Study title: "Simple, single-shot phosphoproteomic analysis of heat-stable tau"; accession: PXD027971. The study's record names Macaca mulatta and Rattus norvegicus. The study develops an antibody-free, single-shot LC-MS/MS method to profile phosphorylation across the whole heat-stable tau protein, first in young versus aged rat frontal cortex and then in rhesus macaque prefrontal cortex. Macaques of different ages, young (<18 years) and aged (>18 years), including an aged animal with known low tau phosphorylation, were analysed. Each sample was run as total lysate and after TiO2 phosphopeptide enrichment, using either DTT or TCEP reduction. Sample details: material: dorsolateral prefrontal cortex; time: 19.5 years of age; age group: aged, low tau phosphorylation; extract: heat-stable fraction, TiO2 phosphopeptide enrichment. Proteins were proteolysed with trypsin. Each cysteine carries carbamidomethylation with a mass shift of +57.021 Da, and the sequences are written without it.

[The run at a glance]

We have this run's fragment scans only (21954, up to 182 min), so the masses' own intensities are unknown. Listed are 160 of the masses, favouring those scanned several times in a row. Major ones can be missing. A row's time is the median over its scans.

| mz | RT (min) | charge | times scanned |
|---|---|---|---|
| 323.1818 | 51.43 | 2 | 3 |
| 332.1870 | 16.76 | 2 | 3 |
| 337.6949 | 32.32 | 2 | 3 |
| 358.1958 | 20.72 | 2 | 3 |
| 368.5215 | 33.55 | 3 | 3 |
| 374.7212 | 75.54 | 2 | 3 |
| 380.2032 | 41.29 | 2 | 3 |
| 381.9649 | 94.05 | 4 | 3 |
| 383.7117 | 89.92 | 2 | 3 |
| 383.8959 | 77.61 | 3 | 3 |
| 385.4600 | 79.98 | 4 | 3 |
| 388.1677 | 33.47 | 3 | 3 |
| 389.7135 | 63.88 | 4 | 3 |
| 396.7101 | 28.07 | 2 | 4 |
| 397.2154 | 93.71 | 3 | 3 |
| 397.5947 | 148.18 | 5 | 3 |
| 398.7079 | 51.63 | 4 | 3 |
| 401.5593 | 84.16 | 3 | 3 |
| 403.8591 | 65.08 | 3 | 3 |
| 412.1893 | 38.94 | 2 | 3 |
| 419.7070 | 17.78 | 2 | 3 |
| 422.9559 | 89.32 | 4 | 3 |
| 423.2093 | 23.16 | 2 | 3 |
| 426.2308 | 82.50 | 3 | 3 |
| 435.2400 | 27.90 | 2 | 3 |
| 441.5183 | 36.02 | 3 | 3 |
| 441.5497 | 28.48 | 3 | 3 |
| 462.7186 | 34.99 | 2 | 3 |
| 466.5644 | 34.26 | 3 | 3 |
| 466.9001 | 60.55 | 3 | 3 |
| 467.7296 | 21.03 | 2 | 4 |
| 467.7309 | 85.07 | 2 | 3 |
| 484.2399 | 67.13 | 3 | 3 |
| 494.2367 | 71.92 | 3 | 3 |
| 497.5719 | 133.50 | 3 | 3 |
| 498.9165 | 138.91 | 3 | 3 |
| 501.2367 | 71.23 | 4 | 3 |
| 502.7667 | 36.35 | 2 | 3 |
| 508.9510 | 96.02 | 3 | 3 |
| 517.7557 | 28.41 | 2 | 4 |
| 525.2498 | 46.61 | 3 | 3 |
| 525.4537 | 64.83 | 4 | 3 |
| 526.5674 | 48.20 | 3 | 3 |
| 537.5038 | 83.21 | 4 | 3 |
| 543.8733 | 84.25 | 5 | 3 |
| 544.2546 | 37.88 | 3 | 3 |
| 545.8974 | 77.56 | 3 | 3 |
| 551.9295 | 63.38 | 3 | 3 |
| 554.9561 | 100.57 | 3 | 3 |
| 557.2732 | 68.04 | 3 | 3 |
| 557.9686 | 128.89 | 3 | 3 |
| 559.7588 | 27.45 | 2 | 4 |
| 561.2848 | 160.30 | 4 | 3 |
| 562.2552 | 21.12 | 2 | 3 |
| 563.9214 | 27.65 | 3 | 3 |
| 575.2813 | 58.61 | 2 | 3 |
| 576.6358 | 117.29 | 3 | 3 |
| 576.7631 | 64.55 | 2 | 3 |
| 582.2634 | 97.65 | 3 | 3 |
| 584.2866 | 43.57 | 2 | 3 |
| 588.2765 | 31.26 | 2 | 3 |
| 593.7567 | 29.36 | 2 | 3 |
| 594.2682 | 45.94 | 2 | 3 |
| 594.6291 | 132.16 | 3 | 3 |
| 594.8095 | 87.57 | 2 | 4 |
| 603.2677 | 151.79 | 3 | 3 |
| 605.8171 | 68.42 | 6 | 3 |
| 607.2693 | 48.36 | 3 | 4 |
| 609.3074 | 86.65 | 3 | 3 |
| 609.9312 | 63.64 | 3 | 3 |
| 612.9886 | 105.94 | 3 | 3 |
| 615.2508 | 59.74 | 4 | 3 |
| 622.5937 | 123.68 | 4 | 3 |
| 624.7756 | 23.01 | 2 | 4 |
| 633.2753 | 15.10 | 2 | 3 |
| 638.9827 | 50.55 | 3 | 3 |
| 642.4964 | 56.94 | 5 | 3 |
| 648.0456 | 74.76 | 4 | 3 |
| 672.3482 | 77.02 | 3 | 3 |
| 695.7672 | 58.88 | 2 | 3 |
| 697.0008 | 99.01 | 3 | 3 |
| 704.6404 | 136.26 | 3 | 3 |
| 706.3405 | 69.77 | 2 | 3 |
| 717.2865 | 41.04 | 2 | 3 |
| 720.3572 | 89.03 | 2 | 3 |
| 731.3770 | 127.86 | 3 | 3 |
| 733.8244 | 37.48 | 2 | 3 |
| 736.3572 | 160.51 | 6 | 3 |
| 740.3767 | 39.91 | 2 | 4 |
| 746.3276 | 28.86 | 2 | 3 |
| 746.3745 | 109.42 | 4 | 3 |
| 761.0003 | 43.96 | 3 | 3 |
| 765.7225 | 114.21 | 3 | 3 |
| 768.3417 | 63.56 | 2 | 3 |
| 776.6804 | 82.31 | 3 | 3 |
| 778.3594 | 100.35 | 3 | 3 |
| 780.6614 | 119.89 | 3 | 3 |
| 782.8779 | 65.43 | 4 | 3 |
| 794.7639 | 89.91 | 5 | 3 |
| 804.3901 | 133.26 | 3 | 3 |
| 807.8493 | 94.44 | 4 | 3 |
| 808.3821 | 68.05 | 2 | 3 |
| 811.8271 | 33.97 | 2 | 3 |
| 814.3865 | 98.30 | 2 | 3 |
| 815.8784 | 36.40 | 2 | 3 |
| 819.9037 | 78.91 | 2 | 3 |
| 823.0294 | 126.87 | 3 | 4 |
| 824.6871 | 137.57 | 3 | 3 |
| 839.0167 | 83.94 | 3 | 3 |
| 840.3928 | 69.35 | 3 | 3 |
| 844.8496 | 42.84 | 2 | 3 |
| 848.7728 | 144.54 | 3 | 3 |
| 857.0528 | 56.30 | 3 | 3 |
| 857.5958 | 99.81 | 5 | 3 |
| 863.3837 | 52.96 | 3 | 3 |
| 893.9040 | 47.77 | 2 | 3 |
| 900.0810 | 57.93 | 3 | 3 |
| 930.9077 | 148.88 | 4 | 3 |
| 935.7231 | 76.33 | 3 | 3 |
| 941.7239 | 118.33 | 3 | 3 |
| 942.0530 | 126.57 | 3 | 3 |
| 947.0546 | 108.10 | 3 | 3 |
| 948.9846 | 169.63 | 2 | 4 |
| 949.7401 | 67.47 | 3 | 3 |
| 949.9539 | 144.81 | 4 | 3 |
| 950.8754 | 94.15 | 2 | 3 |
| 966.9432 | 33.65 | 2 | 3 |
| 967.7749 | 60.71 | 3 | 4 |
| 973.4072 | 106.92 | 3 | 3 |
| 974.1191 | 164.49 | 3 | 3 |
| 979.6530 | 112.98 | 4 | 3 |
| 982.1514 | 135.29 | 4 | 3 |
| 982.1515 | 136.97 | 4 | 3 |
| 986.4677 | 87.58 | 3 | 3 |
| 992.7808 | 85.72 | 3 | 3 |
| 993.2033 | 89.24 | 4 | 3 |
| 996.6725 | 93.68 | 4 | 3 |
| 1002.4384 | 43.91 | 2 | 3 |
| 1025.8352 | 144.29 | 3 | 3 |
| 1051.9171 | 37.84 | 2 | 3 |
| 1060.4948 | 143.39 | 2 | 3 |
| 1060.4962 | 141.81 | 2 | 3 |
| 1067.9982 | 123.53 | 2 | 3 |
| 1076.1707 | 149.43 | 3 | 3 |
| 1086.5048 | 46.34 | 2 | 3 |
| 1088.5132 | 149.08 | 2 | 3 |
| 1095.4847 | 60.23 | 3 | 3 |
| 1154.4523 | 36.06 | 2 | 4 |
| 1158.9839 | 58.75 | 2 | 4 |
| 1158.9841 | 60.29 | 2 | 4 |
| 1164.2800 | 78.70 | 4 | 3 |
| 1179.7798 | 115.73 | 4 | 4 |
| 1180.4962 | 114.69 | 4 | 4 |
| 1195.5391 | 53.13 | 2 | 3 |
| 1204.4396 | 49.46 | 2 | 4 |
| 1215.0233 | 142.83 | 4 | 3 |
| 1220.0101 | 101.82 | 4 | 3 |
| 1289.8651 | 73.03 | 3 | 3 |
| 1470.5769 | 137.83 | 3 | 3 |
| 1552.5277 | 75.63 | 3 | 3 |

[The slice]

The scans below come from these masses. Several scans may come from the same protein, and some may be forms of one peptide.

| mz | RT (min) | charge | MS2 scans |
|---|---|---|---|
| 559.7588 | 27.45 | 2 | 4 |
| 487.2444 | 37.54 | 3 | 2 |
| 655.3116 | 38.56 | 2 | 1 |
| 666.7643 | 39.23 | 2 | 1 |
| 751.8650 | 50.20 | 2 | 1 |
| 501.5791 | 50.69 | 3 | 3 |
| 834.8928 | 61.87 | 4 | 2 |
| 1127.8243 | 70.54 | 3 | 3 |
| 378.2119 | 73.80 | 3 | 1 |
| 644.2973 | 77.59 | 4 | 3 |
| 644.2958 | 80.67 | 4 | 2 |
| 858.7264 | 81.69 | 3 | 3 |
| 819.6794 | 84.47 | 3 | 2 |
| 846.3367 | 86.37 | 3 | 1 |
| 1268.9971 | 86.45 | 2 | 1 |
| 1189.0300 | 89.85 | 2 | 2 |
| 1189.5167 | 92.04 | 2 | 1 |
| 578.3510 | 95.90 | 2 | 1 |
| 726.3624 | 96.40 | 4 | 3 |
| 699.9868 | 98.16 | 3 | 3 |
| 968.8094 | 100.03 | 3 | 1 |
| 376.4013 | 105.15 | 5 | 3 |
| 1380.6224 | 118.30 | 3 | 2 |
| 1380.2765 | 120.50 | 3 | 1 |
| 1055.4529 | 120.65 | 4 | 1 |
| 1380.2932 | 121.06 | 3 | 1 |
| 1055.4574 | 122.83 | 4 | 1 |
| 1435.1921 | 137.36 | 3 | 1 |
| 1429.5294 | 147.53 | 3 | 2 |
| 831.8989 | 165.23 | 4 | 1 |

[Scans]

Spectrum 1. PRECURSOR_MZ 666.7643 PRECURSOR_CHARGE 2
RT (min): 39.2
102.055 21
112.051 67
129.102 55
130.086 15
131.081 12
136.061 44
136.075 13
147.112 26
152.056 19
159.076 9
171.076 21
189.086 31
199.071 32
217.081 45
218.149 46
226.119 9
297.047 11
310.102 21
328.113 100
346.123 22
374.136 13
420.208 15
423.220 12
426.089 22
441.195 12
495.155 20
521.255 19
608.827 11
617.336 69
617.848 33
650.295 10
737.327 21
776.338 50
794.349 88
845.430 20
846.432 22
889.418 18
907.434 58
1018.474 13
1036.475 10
Proposed sequence: S(+79.97)EELGSETSDAK (almost certain)
Assignments: 102.055 = imm E, 129.102 = y1-H2O, 130.086 = y1-NH3, 147.112 = y1, 171.076 = int TS-H2O, 189.086 = int TS, 199.071 = b2-H3PO4, 217.081 = int SE, 218.149 = y2, 297.047 = b2, 328.113 = b3-H3PO4, 420.208 = y4, 426.089 = b3, 441.195 = b4-H3PO4, 521.255 = y5, 650.295 = y6, 737.327 = y7, 776.338 = y8-H2O, 794.349 = y8, 889.418 = y9-H2O, 907.434 = y9, 1018.474 = y10-H2O, 1036.475 = y10

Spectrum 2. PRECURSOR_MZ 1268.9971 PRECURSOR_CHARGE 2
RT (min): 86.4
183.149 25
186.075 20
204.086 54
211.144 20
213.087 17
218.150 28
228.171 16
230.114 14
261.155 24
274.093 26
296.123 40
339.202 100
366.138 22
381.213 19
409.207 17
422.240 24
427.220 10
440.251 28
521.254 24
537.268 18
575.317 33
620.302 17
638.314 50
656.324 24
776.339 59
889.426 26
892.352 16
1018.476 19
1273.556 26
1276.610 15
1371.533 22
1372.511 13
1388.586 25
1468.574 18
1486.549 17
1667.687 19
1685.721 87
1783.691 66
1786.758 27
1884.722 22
Proposed sequence: ESPLQTPAEDGS(+79.97)EELGS(+79.97)ETSDAK (more likely than not); or ESPLQTPAEDGS(+79.97)EELGSETS(+79.97)DAK (less likely)
Assignments (top candidate): 218.150 = y2, 296.123 = b3-H2O, 339.202 = int PLQ, 409.207 = b4-H2O, 427.220 = b4, 440.251 = int PLQT, 521.254 = y5, 537.268 = b5-H2O, 638.314 = b6-H2O, 656.324 = b6, 776.339 = y8-H3PO4, 889.426 = y9-H3PO4, 892.352 = y17-H3PO4^2, 1018.476 = y10-H3PO4, 1371.533 = y13-H3PO4, 1486.549 = y14-H3PO4, 1783.691 = y17-H3PO4, 1884.722 = y18-H3PO4

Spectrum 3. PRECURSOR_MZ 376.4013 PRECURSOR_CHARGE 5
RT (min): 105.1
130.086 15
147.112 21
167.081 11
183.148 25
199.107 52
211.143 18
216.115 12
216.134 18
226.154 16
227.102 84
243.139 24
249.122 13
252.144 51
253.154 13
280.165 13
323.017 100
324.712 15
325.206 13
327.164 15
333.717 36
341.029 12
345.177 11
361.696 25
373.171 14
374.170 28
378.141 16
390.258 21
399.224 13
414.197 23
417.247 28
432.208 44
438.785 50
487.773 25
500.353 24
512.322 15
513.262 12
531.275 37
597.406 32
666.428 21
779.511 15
Proposed sequence: ELTSICSPIIS(+79.97)KPKPK (highly likely)
Assignments: 130.086 = y1-NH3, 147.112 = y1, 226.154 = y2-H2O, 243.139 = b2, 333.717 = y6-H3PO4^2, 390.258 = y7-H3PO4^2, 597.406 = y5, 666.428 = y6-H3PO4, 779.511 = y7-H3PO4

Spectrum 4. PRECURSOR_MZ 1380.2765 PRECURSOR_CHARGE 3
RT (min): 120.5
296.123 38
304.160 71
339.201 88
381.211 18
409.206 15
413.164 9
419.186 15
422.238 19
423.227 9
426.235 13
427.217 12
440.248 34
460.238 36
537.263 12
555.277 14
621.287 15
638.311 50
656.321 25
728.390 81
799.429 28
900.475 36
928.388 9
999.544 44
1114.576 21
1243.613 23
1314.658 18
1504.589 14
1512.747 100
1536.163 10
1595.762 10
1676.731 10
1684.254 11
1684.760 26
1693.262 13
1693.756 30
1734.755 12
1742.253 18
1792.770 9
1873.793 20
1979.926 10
Proposed sequence: ESPLQTPAEDGSEELGSETSDAKST(+79.97)PTAEDVTAPLVDER (about even); or ESPLQTPAEDGSEELGSETSDAKS(+79.97)TPTAEDVTAPLVDER (less likely); or ESPLQTPAEDGSEELGSETS(+79.97)DAKSTPTAEDVTAPLVDER (less likely); or ESPLQTPAEDGSEELGS(+79.97)ETSDAKSTPTAEDVTAPLVDER (less likely)
Assignments (top candidate): 296.123 = b3-H2O, 304.160 = y2, 339.201 = int PLQ, 409.206 = b4-H2O, 413.164 = int PAED, 419.186 = y3, 426.235 = int SPLQ, 427.217 = b4, 440.248 = int PLQT, 537.263 = b5-H2O, 555.277 = b5, 638.311 = b6-H2O, 656.321 = b6, 728.390 = y6, 799.429 = y7, 900.475 = y8, 999.544 = y9, 1114.576 = y10, 1243.613 = y11, 1314.658 = y12, 1512.747 = y14, 1536.163 = y29^2, 1676.731 = y15-NH3, 1693.262 = y33-H3PO4^2, 1693.756 = y15, 1742.253 = y33^2, 1792.770 = y34^2, 1979.926 = y18

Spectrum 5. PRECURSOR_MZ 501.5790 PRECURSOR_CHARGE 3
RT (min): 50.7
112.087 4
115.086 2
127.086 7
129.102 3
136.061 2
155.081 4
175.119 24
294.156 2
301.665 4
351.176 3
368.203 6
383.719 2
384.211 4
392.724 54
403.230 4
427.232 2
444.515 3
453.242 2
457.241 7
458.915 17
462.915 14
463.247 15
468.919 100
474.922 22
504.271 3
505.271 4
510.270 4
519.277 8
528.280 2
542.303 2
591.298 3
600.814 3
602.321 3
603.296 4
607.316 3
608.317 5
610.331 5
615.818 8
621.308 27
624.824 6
Proposed sequence: GPGRPSS(+79.97)PQRLDR (almost certain)
Assignments: 112.087 = imm R-NH3, 127.086 = a2, 155.081 = b2, 175.119 = y1, 351.176 = b4-NH3, 368.203 = b4, 383.719 = y6-H2O^2, 384.211 = y6-NH3^2, 392.724 = y6^2, 403.230 = y3, 427.232 = y7-H3PO4^2, 468.919 = precursor-H3PO4^3, 519.277 = y9-H3PO4^2, 542.303 = y4-NH3, 610.331 = int PQRLD, 615.818 = b12-H3PO4^2, 621.308 = b7-H3PO4

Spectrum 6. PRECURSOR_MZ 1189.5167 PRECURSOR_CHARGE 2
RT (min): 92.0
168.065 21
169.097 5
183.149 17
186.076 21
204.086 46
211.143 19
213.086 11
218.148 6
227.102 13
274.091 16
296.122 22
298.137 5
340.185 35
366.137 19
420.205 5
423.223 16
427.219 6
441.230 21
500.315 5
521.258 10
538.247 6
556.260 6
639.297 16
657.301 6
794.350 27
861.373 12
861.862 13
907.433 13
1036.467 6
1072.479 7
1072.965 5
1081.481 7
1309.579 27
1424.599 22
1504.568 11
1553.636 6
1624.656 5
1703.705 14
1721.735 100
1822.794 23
Compared with scan 1, this peptide measures about 1045.50 Da heavier. Recurring here: that scan's y2, y4, y5, y8, y9 and y10.
Proposed sequence: ESPLQ(+0.98)TPAEDGSEELGSETSDAK (almost certain)
Assignments: 169.097 = int PA, 183.149 = int PL-CO, 211.143 = int PL, 218.148 = y2, 296.122 = b3-H2O, 298.137 = int PAE, 340.185 = int PLQ(+0.98), 420.205 = y4, 427.219 = b4, 441.230 = int PLQ(+0.98)T, 521.258 = y5, 538.247 = b5-H2O, 556.260 = b5, 639.297 = b6-H2O, 657.301 = b6, 794.350 = y8, 861.373 = y17^2, 907.433 = y9, 1036.467 = y10, 1072.479 = y21-H2O^2, 1072.965 = y21-NH3^2, 1081.481 = y21^2, 1309.579 = y13, 1424.599 = y14, 1553.636 = y15, 1624.656 = y16, 1703.705 = y17-H2O, 1721.735 = y17, 1822.794 = y18

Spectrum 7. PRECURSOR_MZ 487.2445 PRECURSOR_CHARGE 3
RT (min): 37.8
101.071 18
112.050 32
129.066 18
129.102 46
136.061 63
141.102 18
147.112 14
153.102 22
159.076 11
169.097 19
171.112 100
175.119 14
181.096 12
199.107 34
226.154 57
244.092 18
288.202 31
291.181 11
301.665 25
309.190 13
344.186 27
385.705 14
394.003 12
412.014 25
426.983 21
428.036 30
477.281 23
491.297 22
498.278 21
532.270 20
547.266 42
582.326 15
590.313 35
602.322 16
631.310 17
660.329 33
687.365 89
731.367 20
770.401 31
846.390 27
Proposed sequence: TPPAPKT(+79.97)PPSSATK (highly likely)
Assignments: 129.102 = y1-H2O, 141.102 = int PA-CO, 147.112 = y1, 159.076 = int SA, 169.097 = int PA, 171.112 = a2, 181.096 = b2-H2O, 199.107 = b2, 226.154 = int PK, 344.186 = y7^2, 385.705 = y8-H3PO4^2, 491.297 = int PPAPK, 498.278 = y10-H3PO4^2, 547.266 = y10^2, 582.326 = y12-H3PO4^2, 590.313 = y6, 631.310 = y12^2, 687.365 = y7, 770.401 = y8-H3PO4
Probably co-isolated: GADAQEDLR [z=2] - 129.066 = b2, 175.119 = y1, 244.092 = b3, 288.202 = y2, 532.270 = y4, 660.329 = y5, 731.367 = y6, 846.390 = y7

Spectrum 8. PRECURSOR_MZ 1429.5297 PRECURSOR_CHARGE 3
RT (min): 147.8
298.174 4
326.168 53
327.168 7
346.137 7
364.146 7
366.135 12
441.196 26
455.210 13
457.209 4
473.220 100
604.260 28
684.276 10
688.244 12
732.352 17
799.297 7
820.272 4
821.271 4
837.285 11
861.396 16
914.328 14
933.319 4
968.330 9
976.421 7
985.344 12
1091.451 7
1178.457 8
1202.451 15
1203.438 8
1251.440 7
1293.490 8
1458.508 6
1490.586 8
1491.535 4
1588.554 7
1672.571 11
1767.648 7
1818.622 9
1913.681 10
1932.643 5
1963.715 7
Proposed sequence: FSEMMNNMGGDEDVDLPEVDGADDDS(+79.97)QDSDDEKMPDLE (highly likely)
Assignments: 326.168 = int DLP, 346.137 = b3-H2O, 364.146 = b3, 441.196 = int PEVD, 455.210 = y4-H2O, 457.209 = int MPDL, 473.220 = y4, 604.260 = y5, 732.352 = y6, 837.285 = b7-NH3, 861.396 = y7, 968.330 = b8-NH3, 976.421 = y8, 985.344 = b8, 1091.451 = y9, 1178.457 = y10, 1202.451 = y22-H3PO4^2, 1251.440 = y22^2, 1293.490 = y11, 1490.586 = y13-H3PO4, 1588.554 = y13, 1672.571 = b15, 1767.648 = b16-H2O, 1818.622 = y15, 1963.715 = y18-H3PO4

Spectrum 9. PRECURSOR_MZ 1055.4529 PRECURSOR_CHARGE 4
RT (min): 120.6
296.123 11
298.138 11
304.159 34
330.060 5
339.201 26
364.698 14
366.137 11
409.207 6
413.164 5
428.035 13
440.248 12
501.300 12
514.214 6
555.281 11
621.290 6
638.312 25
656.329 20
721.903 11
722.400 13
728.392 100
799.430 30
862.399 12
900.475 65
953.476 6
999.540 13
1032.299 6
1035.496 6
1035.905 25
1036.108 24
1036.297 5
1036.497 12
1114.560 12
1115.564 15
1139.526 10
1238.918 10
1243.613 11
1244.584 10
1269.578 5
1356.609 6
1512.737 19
Proposed sequence: ESPLQTPAEDGSEELGS(+79.97)ETSDAKST(+79.97)PTAEDVTAPLVDER (less likely); or ESPLQTPAEDGSEELGSETS(+79.97)DAKST(+79.97)PTAEDVTAPLVDER (less likely); or ESPLQTPAEDGS(+79.97)EELGSETSDAKST(+79.97)PTAEDVTAPLVDER (less likely); or ESPLQTPAEDGSEELGS(+79.97)ETSDAKS(+79.97)TPTAEDVTAPLVDER (less likely)
Assignments (top candidate): 296.123 = b3-H2O, 298.138 = int PAE, 304.159 = y2, 339.201 = int PLQ, 364.698 = y6^2, 409.207 = b4-H2O, 413.164 = int PAED, 440.248 = int PLQT, 514.214 = int PTAED, 555.281 = b5, 638.312 = b6-H2O, 656.329 = b6, 728.392 = y6, 799.430 = y7, 900.475 = y8, 953.476 = b9, 999.540 = y9, 1114.560 = y10, 1115.564 = y10 13C, 1243.613 = y11, 1269.578 = y24-H3PO4^2, 1512.737 = y14

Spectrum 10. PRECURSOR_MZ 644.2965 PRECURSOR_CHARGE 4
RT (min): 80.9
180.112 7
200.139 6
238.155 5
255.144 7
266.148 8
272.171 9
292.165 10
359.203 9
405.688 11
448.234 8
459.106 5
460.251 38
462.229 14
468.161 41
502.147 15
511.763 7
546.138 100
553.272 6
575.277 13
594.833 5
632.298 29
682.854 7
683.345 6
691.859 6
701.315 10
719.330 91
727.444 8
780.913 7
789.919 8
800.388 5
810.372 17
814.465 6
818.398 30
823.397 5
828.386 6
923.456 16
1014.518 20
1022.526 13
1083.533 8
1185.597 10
Proposed sequence: AKTDHGAEIVY(+79.97)KS(+79.97)PVVSGDTSPR (almost certain)
Assignments: 200.139 = b2, 255.144 = y2-NH3, 272.171 = y2, 359.203 = y3, 405.688 = b8^2, 460.251 = y4, 462.229 = b9^2, 511.763 = b10^2, 553.272 = b5, 575.277 = y5, 632.298 = y6, 701.315 = y7-H2O, 719.330 = y7, 800.388 = y8-H2O, 810.372 = b8, 818.398 = y8, 923.456 = b9, 1014.518 = y10, 1022.526 = b10, 1083.533 = y11-H3PO4

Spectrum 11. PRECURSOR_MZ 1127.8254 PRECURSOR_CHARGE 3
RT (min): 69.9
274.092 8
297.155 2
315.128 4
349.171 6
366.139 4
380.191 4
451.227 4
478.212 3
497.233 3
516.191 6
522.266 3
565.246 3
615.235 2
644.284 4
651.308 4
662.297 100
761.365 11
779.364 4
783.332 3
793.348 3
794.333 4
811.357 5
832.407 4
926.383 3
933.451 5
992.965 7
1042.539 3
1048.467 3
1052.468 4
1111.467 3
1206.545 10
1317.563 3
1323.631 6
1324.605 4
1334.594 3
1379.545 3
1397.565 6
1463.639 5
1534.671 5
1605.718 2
Proposed sequence: NAEQN(+0.98)GPVDGQGDNPGPQAAEQGTDTAVPSESDK (highly likely); or NAEQ(+0.98)NGPVDGQGDNPGPQAAEQGTDTAVPSESDK (less likely)
Assignments (top candidate): 297.155 = int PQA, 315.128 = b3, 349.171 = y3, 380.191 = int PGPQ, 451.227 = int PGPQA, 478.212 = y4, 497.233 = int PVDGQ, 516.191 = int PSESD, 522.266 = int PGPQAA, 565.246 = y5, 615.235 = b6, 644.284 = y6-H2O, 662.297 = y6, 761.365 = y7, 793.348 = b8-H2O, 794.333 = b8-NH3, 811.357 = b8, 832.407 = y8, 926.383 = b9, 933.451 = y9, 992.965 = y20^2, 1048.467 = y10, 1111.467 = b11, 1206.545 = y12, 1317.563 = y13-NH3, 1334.594 = y13, 1379.545 = b14-H2O, 1397.565 = b14, 1463.639 = y14, 1534.671 = y15, 1605.718 = y16

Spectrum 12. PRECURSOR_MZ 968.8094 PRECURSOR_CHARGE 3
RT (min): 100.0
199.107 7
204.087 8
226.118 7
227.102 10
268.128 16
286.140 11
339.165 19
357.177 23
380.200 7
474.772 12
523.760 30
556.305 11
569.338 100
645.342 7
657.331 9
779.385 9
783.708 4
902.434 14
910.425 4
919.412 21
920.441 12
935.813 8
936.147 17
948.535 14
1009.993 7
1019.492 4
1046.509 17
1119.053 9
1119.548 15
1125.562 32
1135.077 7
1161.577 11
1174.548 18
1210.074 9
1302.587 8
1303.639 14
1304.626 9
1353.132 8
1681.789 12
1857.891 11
Proposed sequence: KAPSTAPSTSQSGFPQVAN(+0.98)GPRS(+79.97)PPSLR via the M+1 peak (about even)
Assignments: 226.118 = int PQ, 268.128 = int PST-H2O, 286.140 = int PST, 357.177 = int APST, 474.772 = y9-H3PO4^2, 523.760 = y9^2, 556.305 = b6, 569.338 = y5, 920.441 = b19-H2O^2, 935.813 = precursor-H3PO4^3, 936.147 = precursor-H3PO4^3 13C, 948.535 = y9-H3PO4, 1046.509 = y9, 1119.053 = b23-H3PO4^2, 1119.548 = b23-H3PO4^2 13C, 1125.562 = b12-H2O, 1174.548 = y22^2, 1210.074 = y23^2, 1303.639 = y26-H3PO4^2, 1857.891 = b19

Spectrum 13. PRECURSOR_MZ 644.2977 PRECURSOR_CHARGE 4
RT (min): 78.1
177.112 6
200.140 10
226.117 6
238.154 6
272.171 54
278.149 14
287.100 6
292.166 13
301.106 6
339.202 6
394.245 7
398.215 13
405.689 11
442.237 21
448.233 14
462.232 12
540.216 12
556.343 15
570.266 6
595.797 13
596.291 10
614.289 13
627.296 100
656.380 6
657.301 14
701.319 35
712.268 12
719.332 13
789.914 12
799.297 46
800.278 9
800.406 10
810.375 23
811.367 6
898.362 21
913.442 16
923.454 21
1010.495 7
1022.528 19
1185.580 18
Same precursor as scan 10, but 3 min earlier. A modification may sit on another residue here, which would move the fragments between the two sites. Recurring here: scan 10's b2, b8, b8^2, b9, b9^2, b10 and y2.
Proposed sequence: AKTDHGAEIVYKS(+79.97)PVVSGDTS(+79.97)PR (highly likely)
Assignments: 200.140 = b2, 272.171 = y2, 292.166 = int YK, 405.689 = b8^2, 442.237 = y4-H3PO4, 462.232 = b9^2, 540.216 = y4, 614.289 = y6-H3PO4, 701.319 = y7-H3PO4, 712.268 = y6, 789.914 = b15-H3PO4^2, 799.297 = y7, 810.375 = b8, 898.362 = y8, 923.454 = b9, 1022.528 = b10, 1185.580 = b11

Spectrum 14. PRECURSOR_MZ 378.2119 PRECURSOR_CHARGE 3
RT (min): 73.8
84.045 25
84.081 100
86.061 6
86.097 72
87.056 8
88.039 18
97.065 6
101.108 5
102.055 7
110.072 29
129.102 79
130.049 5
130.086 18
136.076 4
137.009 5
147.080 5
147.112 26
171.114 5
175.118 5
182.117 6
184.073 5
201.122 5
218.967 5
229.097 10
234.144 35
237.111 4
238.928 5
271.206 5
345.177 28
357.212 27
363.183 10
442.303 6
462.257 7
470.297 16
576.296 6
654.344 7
Proposed sequence: KLDLSNVQ(+0.98)SK (highly likely); or KLDLSN(+0.98)VQSK (less likely)
Assignments (top candidate): 84.081 = imm K-NH3, 86.097 = imm L/I, 87.056 = imm N, 88.039 = imm D, 101.108 = a1, 129.102 = y1-H2O, 130.086 = y1-NH3, 147.112 = y1, 201.122 = int LS, 234.144 = y2, 345.177 = y3-H2O, 357.212 = b3, 363.183 = y3, 442.303 = a4, 462.257 = y4, 470.297 = b4, 576.296 = y5, 654.344 = b6-NH3

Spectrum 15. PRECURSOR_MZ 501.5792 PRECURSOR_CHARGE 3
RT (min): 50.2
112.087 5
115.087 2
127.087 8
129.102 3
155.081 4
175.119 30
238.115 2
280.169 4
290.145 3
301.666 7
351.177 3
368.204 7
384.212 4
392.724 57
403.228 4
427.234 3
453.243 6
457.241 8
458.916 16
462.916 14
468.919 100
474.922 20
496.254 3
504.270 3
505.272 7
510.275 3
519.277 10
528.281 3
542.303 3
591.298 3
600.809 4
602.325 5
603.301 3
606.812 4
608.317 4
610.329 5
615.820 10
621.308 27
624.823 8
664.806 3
The same precursor as scan 5. Shared peaks include that scan's b2, b4, y1, y3 and y6^2.
Proposed sequence: GPGRPSS(+79.97)PQRLDR (almost certain)
Assignments: 112.087 = imm R-NH3, 127.087 = a2, 155.081 = b2, 175.119 = y1, 280.169 = y4^2, 290.145 = y2, 351.177 = b4-NH3, 368.204 = b4, 384.212 = y6-NH3^2, 392.724 = y6^2, 403.228 = y3, 427.234 = y7-H3PO4^2, 468.919 = precursor-H3PO4^3, 519.277 = y9-H3PO4^2, 542.303 = y4-NH3, 610.329 = int PQRLD, 615.820 = b12-H3PO4^2, 621.308 = b7-H3PO4, 664.806 = b12^2

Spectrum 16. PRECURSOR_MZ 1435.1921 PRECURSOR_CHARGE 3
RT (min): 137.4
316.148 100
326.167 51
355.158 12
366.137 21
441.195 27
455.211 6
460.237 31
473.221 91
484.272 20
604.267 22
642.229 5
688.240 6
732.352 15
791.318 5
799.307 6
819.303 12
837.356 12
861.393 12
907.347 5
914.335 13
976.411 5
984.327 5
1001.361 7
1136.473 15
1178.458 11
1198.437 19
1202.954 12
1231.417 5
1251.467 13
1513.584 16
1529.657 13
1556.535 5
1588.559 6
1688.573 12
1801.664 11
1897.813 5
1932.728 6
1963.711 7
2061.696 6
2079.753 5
Proposed sequence: FSEMM(+15.99)NNMGGDEDVDLPEVDGADDDSQDS(+79.97)DDEKMPDLE via the M+1 peak (about even); or FSEMM(+15.99)NNMGGDEDVDLPEVDGADDDS(+79.97)QDSDDEKMPDLE via the M+1 peak (less likely); or FSEM(+15.99)MNNMGGDEDVDLPEVDGADDDS(+79.97)QDSDDEKMPDLE via the M+1 peak (less likely)
Assignments (top candidate): 326.167 = int DLP, 441.195 = int PEVD, 455.211 = y4-H2O, 473.221 = y4, 604.267 = y5, 642.229 = b5, 732.352 = y6, 861.393 = y7, 976.411 = y8, 984.327 = b8-NH3, 1001.361 = b8, 1251.467 = y22^2, 1556.535 = b14-NH3, 1588.559 = y13, 1688.573 = b15, 1801.664 = b16, 1963.711 = y18-H3PO4, 2061.696 = y18

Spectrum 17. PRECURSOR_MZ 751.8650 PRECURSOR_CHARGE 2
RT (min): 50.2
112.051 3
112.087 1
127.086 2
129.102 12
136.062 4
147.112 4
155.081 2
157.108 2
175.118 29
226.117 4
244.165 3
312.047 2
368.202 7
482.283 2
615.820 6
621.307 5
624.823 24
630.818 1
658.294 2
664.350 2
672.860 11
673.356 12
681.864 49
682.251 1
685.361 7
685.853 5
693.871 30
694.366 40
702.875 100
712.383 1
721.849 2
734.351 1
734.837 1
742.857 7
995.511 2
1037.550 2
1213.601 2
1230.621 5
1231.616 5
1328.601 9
The same neutral mass as scan 5, in a different charge state and at about the same time. Recurring here: that scan's b2, b4 and y1.
Proposed sequence: GPGRPSS(+79.97)PQRLDR (more likely than not); or GPGRPS(+79.97)SPQRLDR (less likely)
Assignments (top candidate): 112.087 = imm R-NH3, 127.086 = a2, 155.081 = b2, 157.108 = y1-H2O, 175.118 = y1, 226.117 = int PQ, 368.202 = b4, 615.820 = b12-H3PO4^2, 621.307 = b7-H3PO4, 702.875 = precursor-H3PO4^2, 742.857 = precursor-H2O^2, 1037.550 = y9-H3PO4, 1213.601 = b11, 1230.621 = b12-H3PO4, 1231.616 = b12-H3PO4 13C, 1328.601 = b12

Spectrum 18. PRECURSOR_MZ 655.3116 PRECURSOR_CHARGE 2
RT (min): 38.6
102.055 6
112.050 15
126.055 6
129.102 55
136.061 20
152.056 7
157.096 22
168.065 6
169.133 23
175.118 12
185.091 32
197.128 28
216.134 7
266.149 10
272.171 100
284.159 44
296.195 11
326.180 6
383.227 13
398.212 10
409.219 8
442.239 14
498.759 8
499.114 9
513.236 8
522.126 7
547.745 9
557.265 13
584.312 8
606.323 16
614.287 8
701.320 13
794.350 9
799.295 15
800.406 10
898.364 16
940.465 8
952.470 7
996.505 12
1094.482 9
Relative to scan 13, this peptide measures about 1264.55 Da lighter. The peaks in common include scan 13's y2, y7 and y8.
Proposed sequence: KSPVVSGDTS(+79.97)PR (highly likely)
Assignments: 157.096 = int SP-CO, 169.133 = int PV-CO, 175.118 = y1, 185.091 = int SP, 197.128 = int PV, 216.134 = b2, 266.149 = int SPV-H2O, 272.171 = y2, 284.159 = int SPV, 296.195 = int PVV, 383.227 = int SPVV, 442.239 = y4-H3PO4, 498.759 = y10-H3PO4^2, 547.745 = y10^2, 557.265 = y5-H3PO4, 606.323 = precursor-H3PO4^2, 614.287 = y6-H3PO4, 701.320 = y7-H3PO4, 799.295 = y7, 898.364 = y8, 940.465 = b10-H3PO4, 996.505 = y10-H3PO4, 1094.482 = y10

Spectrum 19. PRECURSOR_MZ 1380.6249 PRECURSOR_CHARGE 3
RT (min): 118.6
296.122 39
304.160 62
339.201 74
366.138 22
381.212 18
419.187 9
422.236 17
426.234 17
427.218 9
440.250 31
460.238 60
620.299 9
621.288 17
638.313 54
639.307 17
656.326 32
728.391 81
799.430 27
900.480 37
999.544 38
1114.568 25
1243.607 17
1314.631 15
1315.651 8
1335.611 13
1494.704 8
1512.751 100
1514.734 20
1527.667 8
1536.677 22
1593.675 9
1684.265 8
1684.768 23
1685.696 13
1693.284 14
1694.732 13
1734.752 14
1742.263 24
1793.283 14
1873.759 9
Proposed sequence: ESPLQTPAEDGSEELGSETSDAKST(+79.97)PTAEDVTAPLVDER via the M+1 peak (less likely); or ESPLQTPAEDGSEELGSETSDAKS(+79.97)TPTAEDVTAPLVDER via the M+1 peak (less likely); or ESPLQTPAEDGSEELGSETS(+79.97)DAKSTPTAEDVTAPLVDER via the M+1 peak (less likely); or ESPLQTPAEDGSEELGS(+79.97)ETSDAKSTPTAEDVTAPLVDER via the M+1 peak (less likely)
Assignments (top candidate): 296.122 = b3-H2O, 304.160 = y2, 339.201 = int PLQ, 419.187 = y3, 426.234 = int SPLQ, 427.218 = b4, 440.250 = int PLQT, 638.313 = b6-H2O, 639.307 = b6-NH3, 656.326 = b6, 728.391 = y6, 799.430 = y7, 900.480 = y8, 999.544 = y9, 1114.568 = y10, 1243.607 = y11, 1314.631 = y12, 1512.751 = y14, 1527.667 = y29-NH3^2, 1593.675 = y30^2, 1693.284 = y33-H3PO4^2, 1742.263 = y33^2

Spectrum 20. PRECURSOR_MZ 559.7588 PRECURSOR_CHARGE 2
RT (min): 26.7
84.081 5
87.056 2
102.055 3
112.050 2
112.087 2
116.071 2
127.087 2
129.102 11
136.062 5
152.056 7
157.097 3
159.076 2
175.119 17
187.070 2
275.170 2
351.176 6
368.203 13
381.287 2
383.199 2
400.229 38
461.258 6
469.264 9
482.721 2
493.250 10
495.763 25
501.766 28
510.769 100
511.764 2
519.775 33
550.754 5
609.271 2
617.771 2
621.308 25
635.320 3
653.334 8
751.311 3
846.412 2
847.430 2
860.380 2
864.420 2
Proposed sequence: GPGRPSS(+79.97)PQR (highly likely)
Assignments: 112.087 = imm R-NH3, 127.087 = a2, 175.119 = y1, 351.176 = b4-NH3, 368.203 = b4, 383.199 = y3-NH3, 400.229 = y3, 482.721 = y8^2, 510.769 = precursor-H3PO4^2, 550.754 = precursor-H2O^2, 621.308 = b7-H3PO4, 653.334 = y6-H3PO4, 751.311 = y6, 846.412 = b9-H3PO4

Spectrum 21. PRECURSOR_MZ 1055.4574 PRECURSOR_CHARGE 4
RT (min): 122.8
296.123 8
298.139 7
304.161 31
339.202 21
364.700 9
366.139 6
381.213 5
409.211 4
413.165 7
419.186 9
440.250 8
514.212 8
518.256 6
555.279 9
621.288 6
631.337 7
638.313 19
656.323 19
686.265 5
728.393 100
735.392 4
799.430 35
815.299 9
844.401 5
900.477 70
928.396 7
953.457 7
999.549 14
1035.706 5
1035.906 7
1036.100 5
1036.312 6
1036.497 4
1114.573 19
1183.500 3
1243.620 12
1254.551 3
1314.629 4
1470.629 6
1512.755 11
Proposed sequence: ESPLQTPAEDGSEELGS(+79.97)ETSDAKST(+79.97)PTAEDVTAPLVDER (less likely); or ESPLQTPAEDGSEELGSETS(+79.97)DAKST(+79.97)PTAEDVTAPLVDER (less likely); or ESPLQTPAEDGSEELGSETSDAKS(+79.97)T(+79.97)PTAEDVTAPLVDER (less likely); or ESPLQTPAEDGSEELGS(+79.97)ETSDAKS(+79.97)TPTAEDVTAPLVDER (less likely)
Assignments (top candidate): 296.123 = b3-H2O, 298.139 = int PAE, 304.161 = y2, 339.202 = int PLQ, 364.700 = y6^2, 409.211 = b4-H2O, 413.165 = int PAED, 419.186 = y3, 440.250 = int PLQT, 514.212 = int PTAED, 518.256 = y4, 555.279 = b5, 631.337 = y5, 638.313 = b6-H2O, 656.323 = b6, 728.393 = y6, 799.430 = y7, 900.477 = y8, 953.457 = b9, 999.549 = y9, 1114.573 = y10, 1243.620 = y11, 1470.629 = b14, 1512.755 = y14

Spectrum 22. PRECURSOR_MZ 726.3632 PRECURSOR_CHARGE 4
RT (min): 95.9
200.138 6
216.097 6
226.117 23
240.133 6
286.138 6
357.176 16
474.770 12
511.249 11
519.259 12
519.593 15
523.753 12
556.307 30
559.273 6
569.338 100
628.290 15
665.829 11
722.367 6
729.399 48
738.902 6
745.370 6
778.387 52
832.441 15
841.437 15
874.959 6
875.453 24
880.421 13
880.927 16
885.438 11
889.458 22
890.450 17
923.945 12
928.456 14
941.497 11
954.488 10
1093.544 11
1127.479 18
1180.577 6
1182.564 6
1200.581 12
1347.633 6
Proposed sequence: KAPSTAPSTSQSGFPQVANGPRS(+79.97)PPSLR (highly likely)
Assignments: 200.138 = b2, 216.097 = int SQ, 226.117 = int PQ, 286.138 = int PST, 357.176 = int APST, 474.770 = y9-H3PO4^2, 519.259 = y14^3, 519.593 = y14^3 13C, 523.753 = y9^2, 556.307 = b6, 569.338 = y5, 665.829 = y12^2, 722.367 = b8-H2O, 729.399 = y14-H3PO4^2, 778.387 = y14^2, 841.437 = b9, 874.959 = y17-H3PO4^2, 880.421 = y16^2, 880.927 = y16^2 13C, 923.945 = y17^2, 928.456 = b10, 1182.564 = b13-H2O, 1200.581 = b13, 1347.633 = b14

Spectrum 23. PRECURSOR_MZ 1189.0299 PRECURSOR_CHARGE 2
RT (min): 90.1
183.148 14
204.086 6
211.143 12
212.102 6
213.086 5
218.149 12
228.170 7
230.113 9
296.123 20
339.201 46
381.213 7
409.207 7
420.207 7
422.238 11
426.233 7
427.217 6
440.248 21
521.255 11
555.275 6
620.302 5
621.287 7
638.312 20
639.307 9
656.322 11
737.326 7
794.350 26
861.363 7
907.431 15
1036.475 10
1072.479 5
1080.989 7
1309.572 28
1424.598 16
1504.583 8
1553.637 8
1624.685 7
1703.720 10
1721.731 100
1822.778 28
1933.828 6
Relative to scan 6, the neutral mass is about 0.97 Da lighter. Shared peaks include scan 6's y10, y13, y14, y15, y16, y17, y17^2 and y18. Shifted by that mass, divided by the ion's charge: that scan's b5 to 555.275, b6 to 656.322, y21^2 to 1080.989.
Proposed sequence: ESPLQTPAEDGSEELGSETSDAK (almost certain)
Assignments: 183.148 = int PL-CO, 211.143 = int PL, 212.102 = int QT-H2O, 218.149 = y2, 230.113 = int QT, 296.123 = b3-H2O, 339.201 = int PLQ, 409.207 = b4-H2O, 420.207 = y4, 426.233 = int SPLQ, 427.217 = b4, 440.248 = int PLQT, 521.255 = y5, 555.275 = b5, 638.312 = b6-H2O, 656.322 = b6, 737.326 = y7, 794.350 = y8, 861.363 = y17^2, 907.431 = y9, 1036.475 = y10, 1072.479 = y21-NH3^2, 1080.989 = y21^2, 1309.572 = y13, 1424.598 = y14, 1553.637 = y15, 1624.685 = y16, 1703.720 = y17-H2O, 1721.731 = y17, 1822.778 = y18

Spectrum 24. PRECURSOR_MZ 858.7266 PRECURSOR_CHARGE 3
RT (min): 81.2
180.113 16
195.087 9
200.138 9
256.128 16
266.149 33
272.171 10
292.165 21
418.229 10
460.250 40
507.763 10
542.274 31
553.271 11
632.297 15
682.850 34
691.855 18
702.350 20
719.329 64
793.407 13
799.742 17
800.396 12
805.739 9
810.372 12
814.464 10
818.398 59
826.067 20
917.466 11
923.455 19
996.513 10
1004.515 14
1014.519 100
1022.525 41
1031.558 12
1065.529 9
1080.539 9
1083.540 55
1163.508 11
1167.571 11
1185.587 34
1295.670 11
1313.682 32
The same neutral mass as scan 10, in a different charge state and at about the same time. Shared peaks include that scan's b9, b10, y2, y4, y6, y7, y8 and y10.
Proposed sequence: AKTDHGAEIVY(+79.97)KS(+79.97)PVVSGDTSPR (almost certain)
Assignments: 195.087 = int HG, 200.138 = b2, 272.171 = y2, 460.250 = y4, 507.763 = y10^2, 542.274 = y11-H3PO4^2, 553.271 = b5, 632.297 = y6, 719.329 = y7, 810.372 = b8, 818.398 = y8, 826.067 = precursor-H3PO4^3, 917.466 = y9, 923.455 = b9, 996.513 = y10-H2O, 1004.515 = b10-H2O, 1014.519 = y10, 1022.525 = b10, 1083.540 = y11-H3PO4, 1163.508 = y11-H2O

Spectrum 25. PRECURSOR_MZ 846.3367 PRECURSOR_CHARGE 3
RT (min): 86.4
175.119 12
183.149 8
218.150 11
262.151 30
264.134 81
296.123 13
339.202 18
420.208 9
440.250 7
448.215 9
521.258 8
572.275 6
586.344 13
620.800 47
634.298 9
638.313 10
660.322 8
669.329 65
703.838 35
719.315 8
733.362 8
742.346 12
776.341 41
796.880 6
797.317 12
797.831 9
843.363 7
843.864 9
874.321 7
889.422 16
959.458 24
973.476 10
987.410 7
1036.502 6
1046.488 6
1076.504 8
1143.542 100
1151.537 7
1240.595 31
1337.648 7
Proposed sequence: ESPLQT(+79.97)PAEDGSEELGS(+79.97)ETSDAK (about even); or ES(+79.97)PLQTPAEDGSEELGS(+79.97)ETSDAK (less likely); or ESPLQTPAEDGS(+79.97)EELGS(+79.97)ETSDAK (less likely)
Assignments (top candidate): 218.150 = y2, 296.123 = b3-H2O, 420.208 = y4, 521.258 = y5, 638.313 = b6-H3PO4, 719.315 = y7-H3PO4, 776.341 = y8-H3PO4, 874.321 = y8, 889.422 = y9-H3PO4, 987.410 = y9

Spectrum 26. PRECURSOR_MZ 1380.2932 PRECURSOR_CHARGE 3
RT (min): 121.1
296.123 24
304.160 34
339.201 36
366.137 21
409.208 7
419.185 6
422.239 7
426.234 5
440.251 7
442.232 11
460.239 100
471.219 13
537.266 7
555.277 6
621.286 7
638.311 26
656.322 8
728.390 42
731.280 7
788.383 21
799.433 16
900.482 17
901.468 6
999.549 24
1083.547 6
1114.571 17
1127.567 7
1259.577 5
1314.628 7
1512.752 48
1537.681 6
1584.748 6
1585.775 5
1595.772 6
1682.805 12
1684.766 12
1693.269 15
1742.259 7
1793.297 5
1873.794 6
Compared with scan 23, the neutral mass is about 1761.81 Da heavier. Shared peaks include scan 23's b5 and b6. Shifted by that mass, divided by the ion's charge: that scan's y17^2 to 1742.259 (y33^2 here).
Proposed sequence: ESPLQTPAEDGSEELGSETSDAKST(+79.97)PTAEDVTAPLVDER (about even); or ESPLQTPAEDGSEELGSETSDAKS(+79.97)TPTAEDVTAPLVDER (less likely)
Assignments (top candidate): 296.123 = b3-H2O, 304.160 = y2, 339.201 = int PLQ, 409.208 = b4-H2O, 419.185 = y3, 426.234 = int SPLQ, 440.251 = int PLQT, 442.232 = y8-NH3^2, 537.266 = b5-H2O, 555.277 = b5, 638.311 = b6-H2O, 656.322 = b6, 728.390 = y6, 799.433 = y7, 900.482 = y8, 999.549 = y9, 1114.571 = y10, 1512.752 = y14, 1595.772 = y15-H3PO4, 1682.805 = y16-H3PO4, 1693.269 = y33-H3PO4^2, 1742.259 = y33^2

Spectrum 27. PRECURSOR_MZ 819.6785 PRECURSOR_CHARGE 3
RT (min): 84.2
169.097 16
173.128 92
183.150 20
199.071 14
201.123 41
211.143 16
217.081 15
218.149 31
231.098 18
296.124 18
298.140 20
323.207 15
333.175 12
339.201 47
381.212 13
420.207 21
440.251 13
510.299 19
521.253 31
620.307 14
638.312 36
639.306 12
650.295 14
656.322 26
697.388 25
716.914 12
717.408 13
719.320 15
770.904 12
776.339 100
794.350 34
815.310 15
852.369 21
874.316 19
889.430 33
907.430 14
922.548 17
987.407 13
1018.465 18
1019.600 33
Compared with scan 23, the neutral mass is about 79.97 Da heavier. Shared peaks include scan 23's b6, y2, y4 and y5. Moved by the same mass: that scan's y8 to 874.316, y9 to 987.407.
Proposed sequence: ESPLQTPAEDGSEELGS(+79.97)ETSDAK (almost certain)
Assignments: 169.097 = int PA, 183.150 = int PL-CO, 199.071 = b2-H2O, 201.123 = y2-NH3, 211.143 = int PL, 217.081 = b2, 218.149 = y2, 231.098 = int ET, 296.124 = b3-H2O, 298.140 = int PAE, 333.175 = y3, 339.201 = int PLQ, 420.207 = y4, 440.251 = int PLQT, 521.253 = y5, 638.312 = b6-H2O, 650.295 = y6, 656.322 = b6, 719.320 = y7-H3PO4, 776.339 = y8-H3PO4, 852.369 = y17-H3PO4^2, 874.316 = y8, 889.430 = y9-H3PO4, 987.407 = y9, 1018.465 = y10-H3PO4

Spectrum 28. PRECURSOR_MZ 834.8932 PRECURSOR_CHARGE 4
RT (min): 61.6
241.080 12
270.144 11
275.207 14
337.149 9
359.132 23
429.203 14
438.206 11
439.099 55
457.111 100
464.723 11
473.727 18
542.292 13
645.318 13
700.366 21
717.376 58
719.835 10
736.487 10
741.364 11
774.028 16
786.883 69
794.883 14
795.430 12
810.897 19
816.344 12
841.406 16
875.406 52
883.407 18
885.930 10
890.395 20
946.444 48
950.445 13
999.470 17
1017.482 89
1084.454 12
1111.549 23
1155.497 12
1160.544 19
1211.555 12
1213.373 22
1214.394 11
Proposed sequence: HLLPTS(+79.97)GAAAT(+79.97)AAAAAAAAAAVTAASTSYYGRDR (less likely); or HLLPTS(+79.97)GAAATAAAAAAAAAAVTAAS(+79.97)TSYYGRDR (less likely); or HLLPT(+79.97)SGAAAT(+79.97)AAAAAAAAAAVTAASTSYYGRDR (less likely); or HLLPTS(+79.97)GAAATAAAAAAAAAAVT(+79.97)AASTSYYGRDR (less likely)
Assignments (top candidate): 429.203 = b8^2, 464.723 = b9^2, 794.883 = y15^2, 999.470 = b10, 1017.482 = y8, 1111.549 = b26-H3PO4^2, 1160.544 = b26^2

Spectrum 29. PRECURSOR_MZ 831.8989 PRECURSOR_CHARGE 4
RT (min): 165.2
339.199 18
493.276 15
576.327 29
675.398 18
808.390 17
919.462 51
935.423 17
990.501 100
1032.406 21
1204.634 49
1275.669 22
Proposed sequence: HLS(+79.97)NVSSTGSIDMVDSPQLATLADEVSASLAK via the M+1 peak (less likely); or HLSNVS(+79.97)STGSIDMVDSPQLATLADEVSASLAK via the M+1 peak (less likely); or HLSNVSS(+79.97)TGSIDMVDSPQLATLADEVSASLAK via the M+1 peak (less likely); or HLSNVSSTGSIDMVDS(+79.97)PQLATLADEVSASLAK via the M+1 peak (less likely)
Assignments (top candidate): 339.199 = int PQL, 576.327 = y6, 675.398 = y7, 808.390 = b8-H3PO4, 919.462 = y9, 990.501 = y10, 1032.406 = b10-H2O, 1204.634 = y12, 1275.669 = y13

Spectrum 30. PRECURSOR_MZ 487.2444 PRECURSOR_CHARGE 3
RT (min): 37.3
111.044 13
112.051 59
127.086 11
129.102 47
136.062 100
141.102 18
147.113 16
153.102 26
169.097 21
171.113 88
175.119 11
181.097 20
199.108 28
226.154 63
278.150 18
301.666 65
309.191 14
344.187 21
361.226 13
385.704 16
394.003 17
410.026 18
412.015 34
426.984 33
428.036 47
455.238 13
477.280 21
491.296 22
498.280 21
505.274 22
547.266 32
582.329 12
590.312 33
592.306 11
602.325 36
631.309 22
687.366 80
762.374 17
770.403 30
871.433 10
The same precursor as scan 7. Recurring here: that scan's b2, y1, y6, y7, y7^2, y10^2 and y12^2.
Proposed sequence: TPPAPKT(+79.97)PPSSATK (highly likely)
Assignments: 129.102 = y1-H2O, 147.113 = y1, 171.113 = a2, 181.097 = b2-H2O, 199.108 = b2, 278.150 = b3-H2O, 344.187 = y7^2, 385.704 = y8-H3PO4^2, 491.296 = int PPAPK, 498.280 = y10-H3PO4^2, 547.266 = y10^2, 582.329 = y12-H3PO4^2, 590.312 = y6, 631.309 = y12^2, 687.366 = y7, 770.403 = y8-H3PO4

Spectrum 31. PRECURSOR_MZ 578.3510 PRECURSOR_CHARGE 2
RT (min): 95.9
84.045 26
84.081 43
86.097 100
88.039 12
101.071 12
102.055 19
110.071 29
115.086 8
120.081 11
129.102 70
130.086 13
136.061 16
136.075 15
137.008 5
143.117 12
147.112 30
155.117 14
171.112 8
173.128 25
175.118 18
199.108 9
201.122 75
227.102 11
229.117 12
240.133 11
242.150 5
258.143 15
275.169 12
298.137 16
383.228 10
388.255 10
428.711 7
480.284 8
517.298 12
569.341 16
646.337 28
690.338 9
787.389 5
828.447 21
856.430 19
Proposed sequence: SLNRVQLLGR (about even)
Assignments: 84.045 = imm Q-NH3, 86.097 = imm L/I, 101.071 = imm Q, 173.128 = a2, 175.118 = y1, 201.122 = b2, 298.137 = b3-NH3, 569.341 = precursor-H2O^2

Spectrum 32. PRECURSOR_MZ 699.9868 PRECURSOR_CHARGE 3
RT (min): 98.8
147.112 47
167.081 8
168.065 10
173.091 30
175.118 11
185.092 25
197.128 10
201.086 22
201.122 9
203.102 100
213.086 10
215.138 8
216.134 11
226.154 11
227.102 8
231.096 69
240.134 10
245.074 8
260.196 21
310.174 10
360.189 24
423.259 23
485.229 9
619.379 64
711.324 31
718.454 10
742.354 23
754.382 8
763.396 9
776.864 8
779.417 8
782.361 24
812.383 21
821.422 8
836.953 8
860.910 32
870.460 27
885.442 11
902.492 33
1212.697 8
Proposed sequence: TEEDSKS(+79.97)IKS(+79.97)DVPVYLK (about even); or TEEDS(+79.97)KSIKS(+79.97)DVPVYLK (about even)
Assignments (top candidate): 147.112 = y1, 197.128 = int VP, 203.102 = a2, 213.086 = b2-H2O, 216.134 = int SK, 231.096 = b2, 245.074 = int ED, 260.196 = y2, 360.189 = int PVY, 423.259 = y3, 619.379 = y5, 718.454 = y6, 763.396 = y13-H3PO4^2, 812.383 = y13^2, 885.442 = y15-H3PO4^2, 902.492 = y8-H3PO4

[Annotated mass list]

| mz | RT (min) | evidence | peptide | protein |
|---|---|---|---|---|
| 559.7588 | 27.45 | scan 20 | GPGRPSS(+79.97)PQR | CD2BP2 |
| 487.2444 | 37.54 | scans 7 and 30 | TPPAPKT(+79.97)PPSSATK | MAPT |
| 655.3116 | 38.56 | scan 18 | KSPVVSGDTS(+79.97)PR | MAPT |
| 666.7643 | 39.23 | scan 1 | S(+79.97)EELGSETSDAK | MAPT |
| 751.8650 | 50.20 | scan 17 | GPGRPSS(+79.97)PQRLDR (site uncertain) | CD2BP2 |
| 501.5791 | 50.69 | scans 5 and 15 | GPGRPSS(+79.97)PQRLDR | CD2BP2 |
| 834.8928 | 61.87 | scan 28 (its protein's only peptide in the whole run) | HLLPTS(+79.97)GAAAT(+79.97)AAAAAAAAAAVTAASTSYYGRDR (only a guess) | RNA-binding motif protein 4 (A0A8J8XR32), if the peptide is right (rests on one peptide) |
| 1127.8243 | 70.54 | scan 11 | NAEQN(+0.98)GPVDGQGDNPGPQAAEQGTDTAVPSESDK (site uncertain) | HSPA4 |
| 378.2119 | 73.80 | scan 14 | KLDLSNVQ(+0.98)SK (site uncertain) | MAPT |
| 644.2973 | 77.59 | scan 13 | AKTDHGAEIVYKS(+79.97)PVVSGDTS(+79.97)PR | MAPT |
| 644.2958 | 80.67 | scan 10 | AKTDHGAEIVY(+79.97)KS(+79.97)PVVSGDTSPR | MAPT |
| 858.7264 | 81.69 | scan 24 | AKTDHGAEIVY(+79.97)KS(+79.97)PVVSGDTSPR | MAPT |
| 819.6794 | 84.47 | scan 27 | ESPLQTPAEDGSEELGS(+79.97)ETSDAK | MAPT |
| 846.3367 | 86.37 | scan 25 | ESPLQT(+79.97)PAEDGSEELGS(+79.97)ETSDAK (site uncertain) | MAPT |
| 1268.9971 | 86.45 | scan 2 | ESPLQTPAEDGS(+79.97)EELGS(+79.97)ETSDAK (site uncertain) | MAPT |
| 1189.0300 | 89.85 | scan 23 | ESPLQTPAEDGSEELGSETSDAK | MAPT |
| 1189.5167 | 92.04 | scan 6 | ESPLQ(+0.98)TPAEDGSEELGSETSDAK | MAPT |
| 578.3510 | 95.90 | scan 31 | SLNRVQLLGR (uncertain) | SSBP1, if the peptide is right |
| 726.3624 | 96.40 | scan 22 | KAPSTAPSTSQSGFPQVANGPRS(+79.97)PPSLR | MAP1S |
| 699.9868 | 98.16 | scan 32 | TEEDSKS(+79.97)IKS(+79.97)DVPVYLK (site uncertain) | CEP170 |
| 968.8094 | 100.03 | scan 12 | KAPSTAPSTSQSGFPQVAN(+0.98)GPRS(+79.97)PPSLR via the M+1 peak (uncertain) | MAP1S, if the peptide is right |
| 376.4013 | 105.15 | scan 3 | ELTSICSPIIS(+79.97)KPKPK | HSPA4 |
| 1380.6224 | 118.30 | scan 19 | ESPLQTPAEDGSEELGSETSDAKST(+79.97)PTAEDVTAPLVDER via the M+1 peak (only a guess) | MAPT, if the peptide is right |
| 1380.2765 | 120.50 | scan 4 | ESPLQTPAEDGSEELGSETSDAKST(+79.97)PTAEDVTAPLVDER (uncertain) | MAPT, if the peptide is right |
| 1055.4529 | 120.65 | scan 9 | ESPLQTPAEDGSEELGS(+79.97)ETSDAKST(+79.97)PTAEDVTAPLVDER (only a guess) | MAPT, if the peptide is right |
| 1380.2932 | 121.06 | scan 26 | ESPLQTPAEDGSEELGSETSDAKST(+79.97)PTAEDVTAPLVDER (uncertain) | MAPT, if the peptide is right |
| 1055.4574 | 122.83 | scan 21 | ESPLQTPAEDGSEELGS(+79.97)ETSDAKST(+79.97)PTAEDVTAPLVDER (only a guess) | MAPT, if the peptide is right |
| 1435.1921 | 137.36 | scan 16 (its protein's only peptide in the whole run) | FSEMM(+15.99)NNMGGDEDVDLPEVDGADDDSQDS(+79.97)DDEKMPDLE via the M+1 peak (site uncertain) | PTGES3 (rests on one peptide) |
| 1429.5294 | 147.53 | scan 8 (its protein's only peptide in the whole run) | FSEMMNNMGGDEDVDLPEVDGADDDS(+79.97)QDSDDEKMPDLE | PTGES3 (rests on one peptide) |
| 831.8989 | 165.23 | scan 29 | HLS(+79.97)NVSSTGSIDMVDSPQLATLADEVSASLAK via the M+1 peak (only a guess) | MAPT, if the peptide is right |

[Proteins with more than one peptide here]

- Scans 1, 2, 6, 7, 10, 13, 14, 18, 23, 24, 25, 27 and 30: 6 peptides of Microtubule-associated protein tau (MAPT, P57786). These scans cover residues 45-67, 175-188, 299-308 and 402-424 of its 459 residues. Scans 4, 9, 19, 21, 26 and 29 may belong here too.
- Scans 3 and 11: 2 peptides of Heat shock 70 kDa protein 4 (HSPA4, G7MUB7). These scans cover residues 774-789 and 799-832 of its 840 residues.
- Scans 5, 15, 17 and 20: 2 peptides of CD2 antigen cytoplasmic tail-binding protein 2 (CD2BP2, H9Z4B4). These scans cover residues 189-201 of its 341 residues.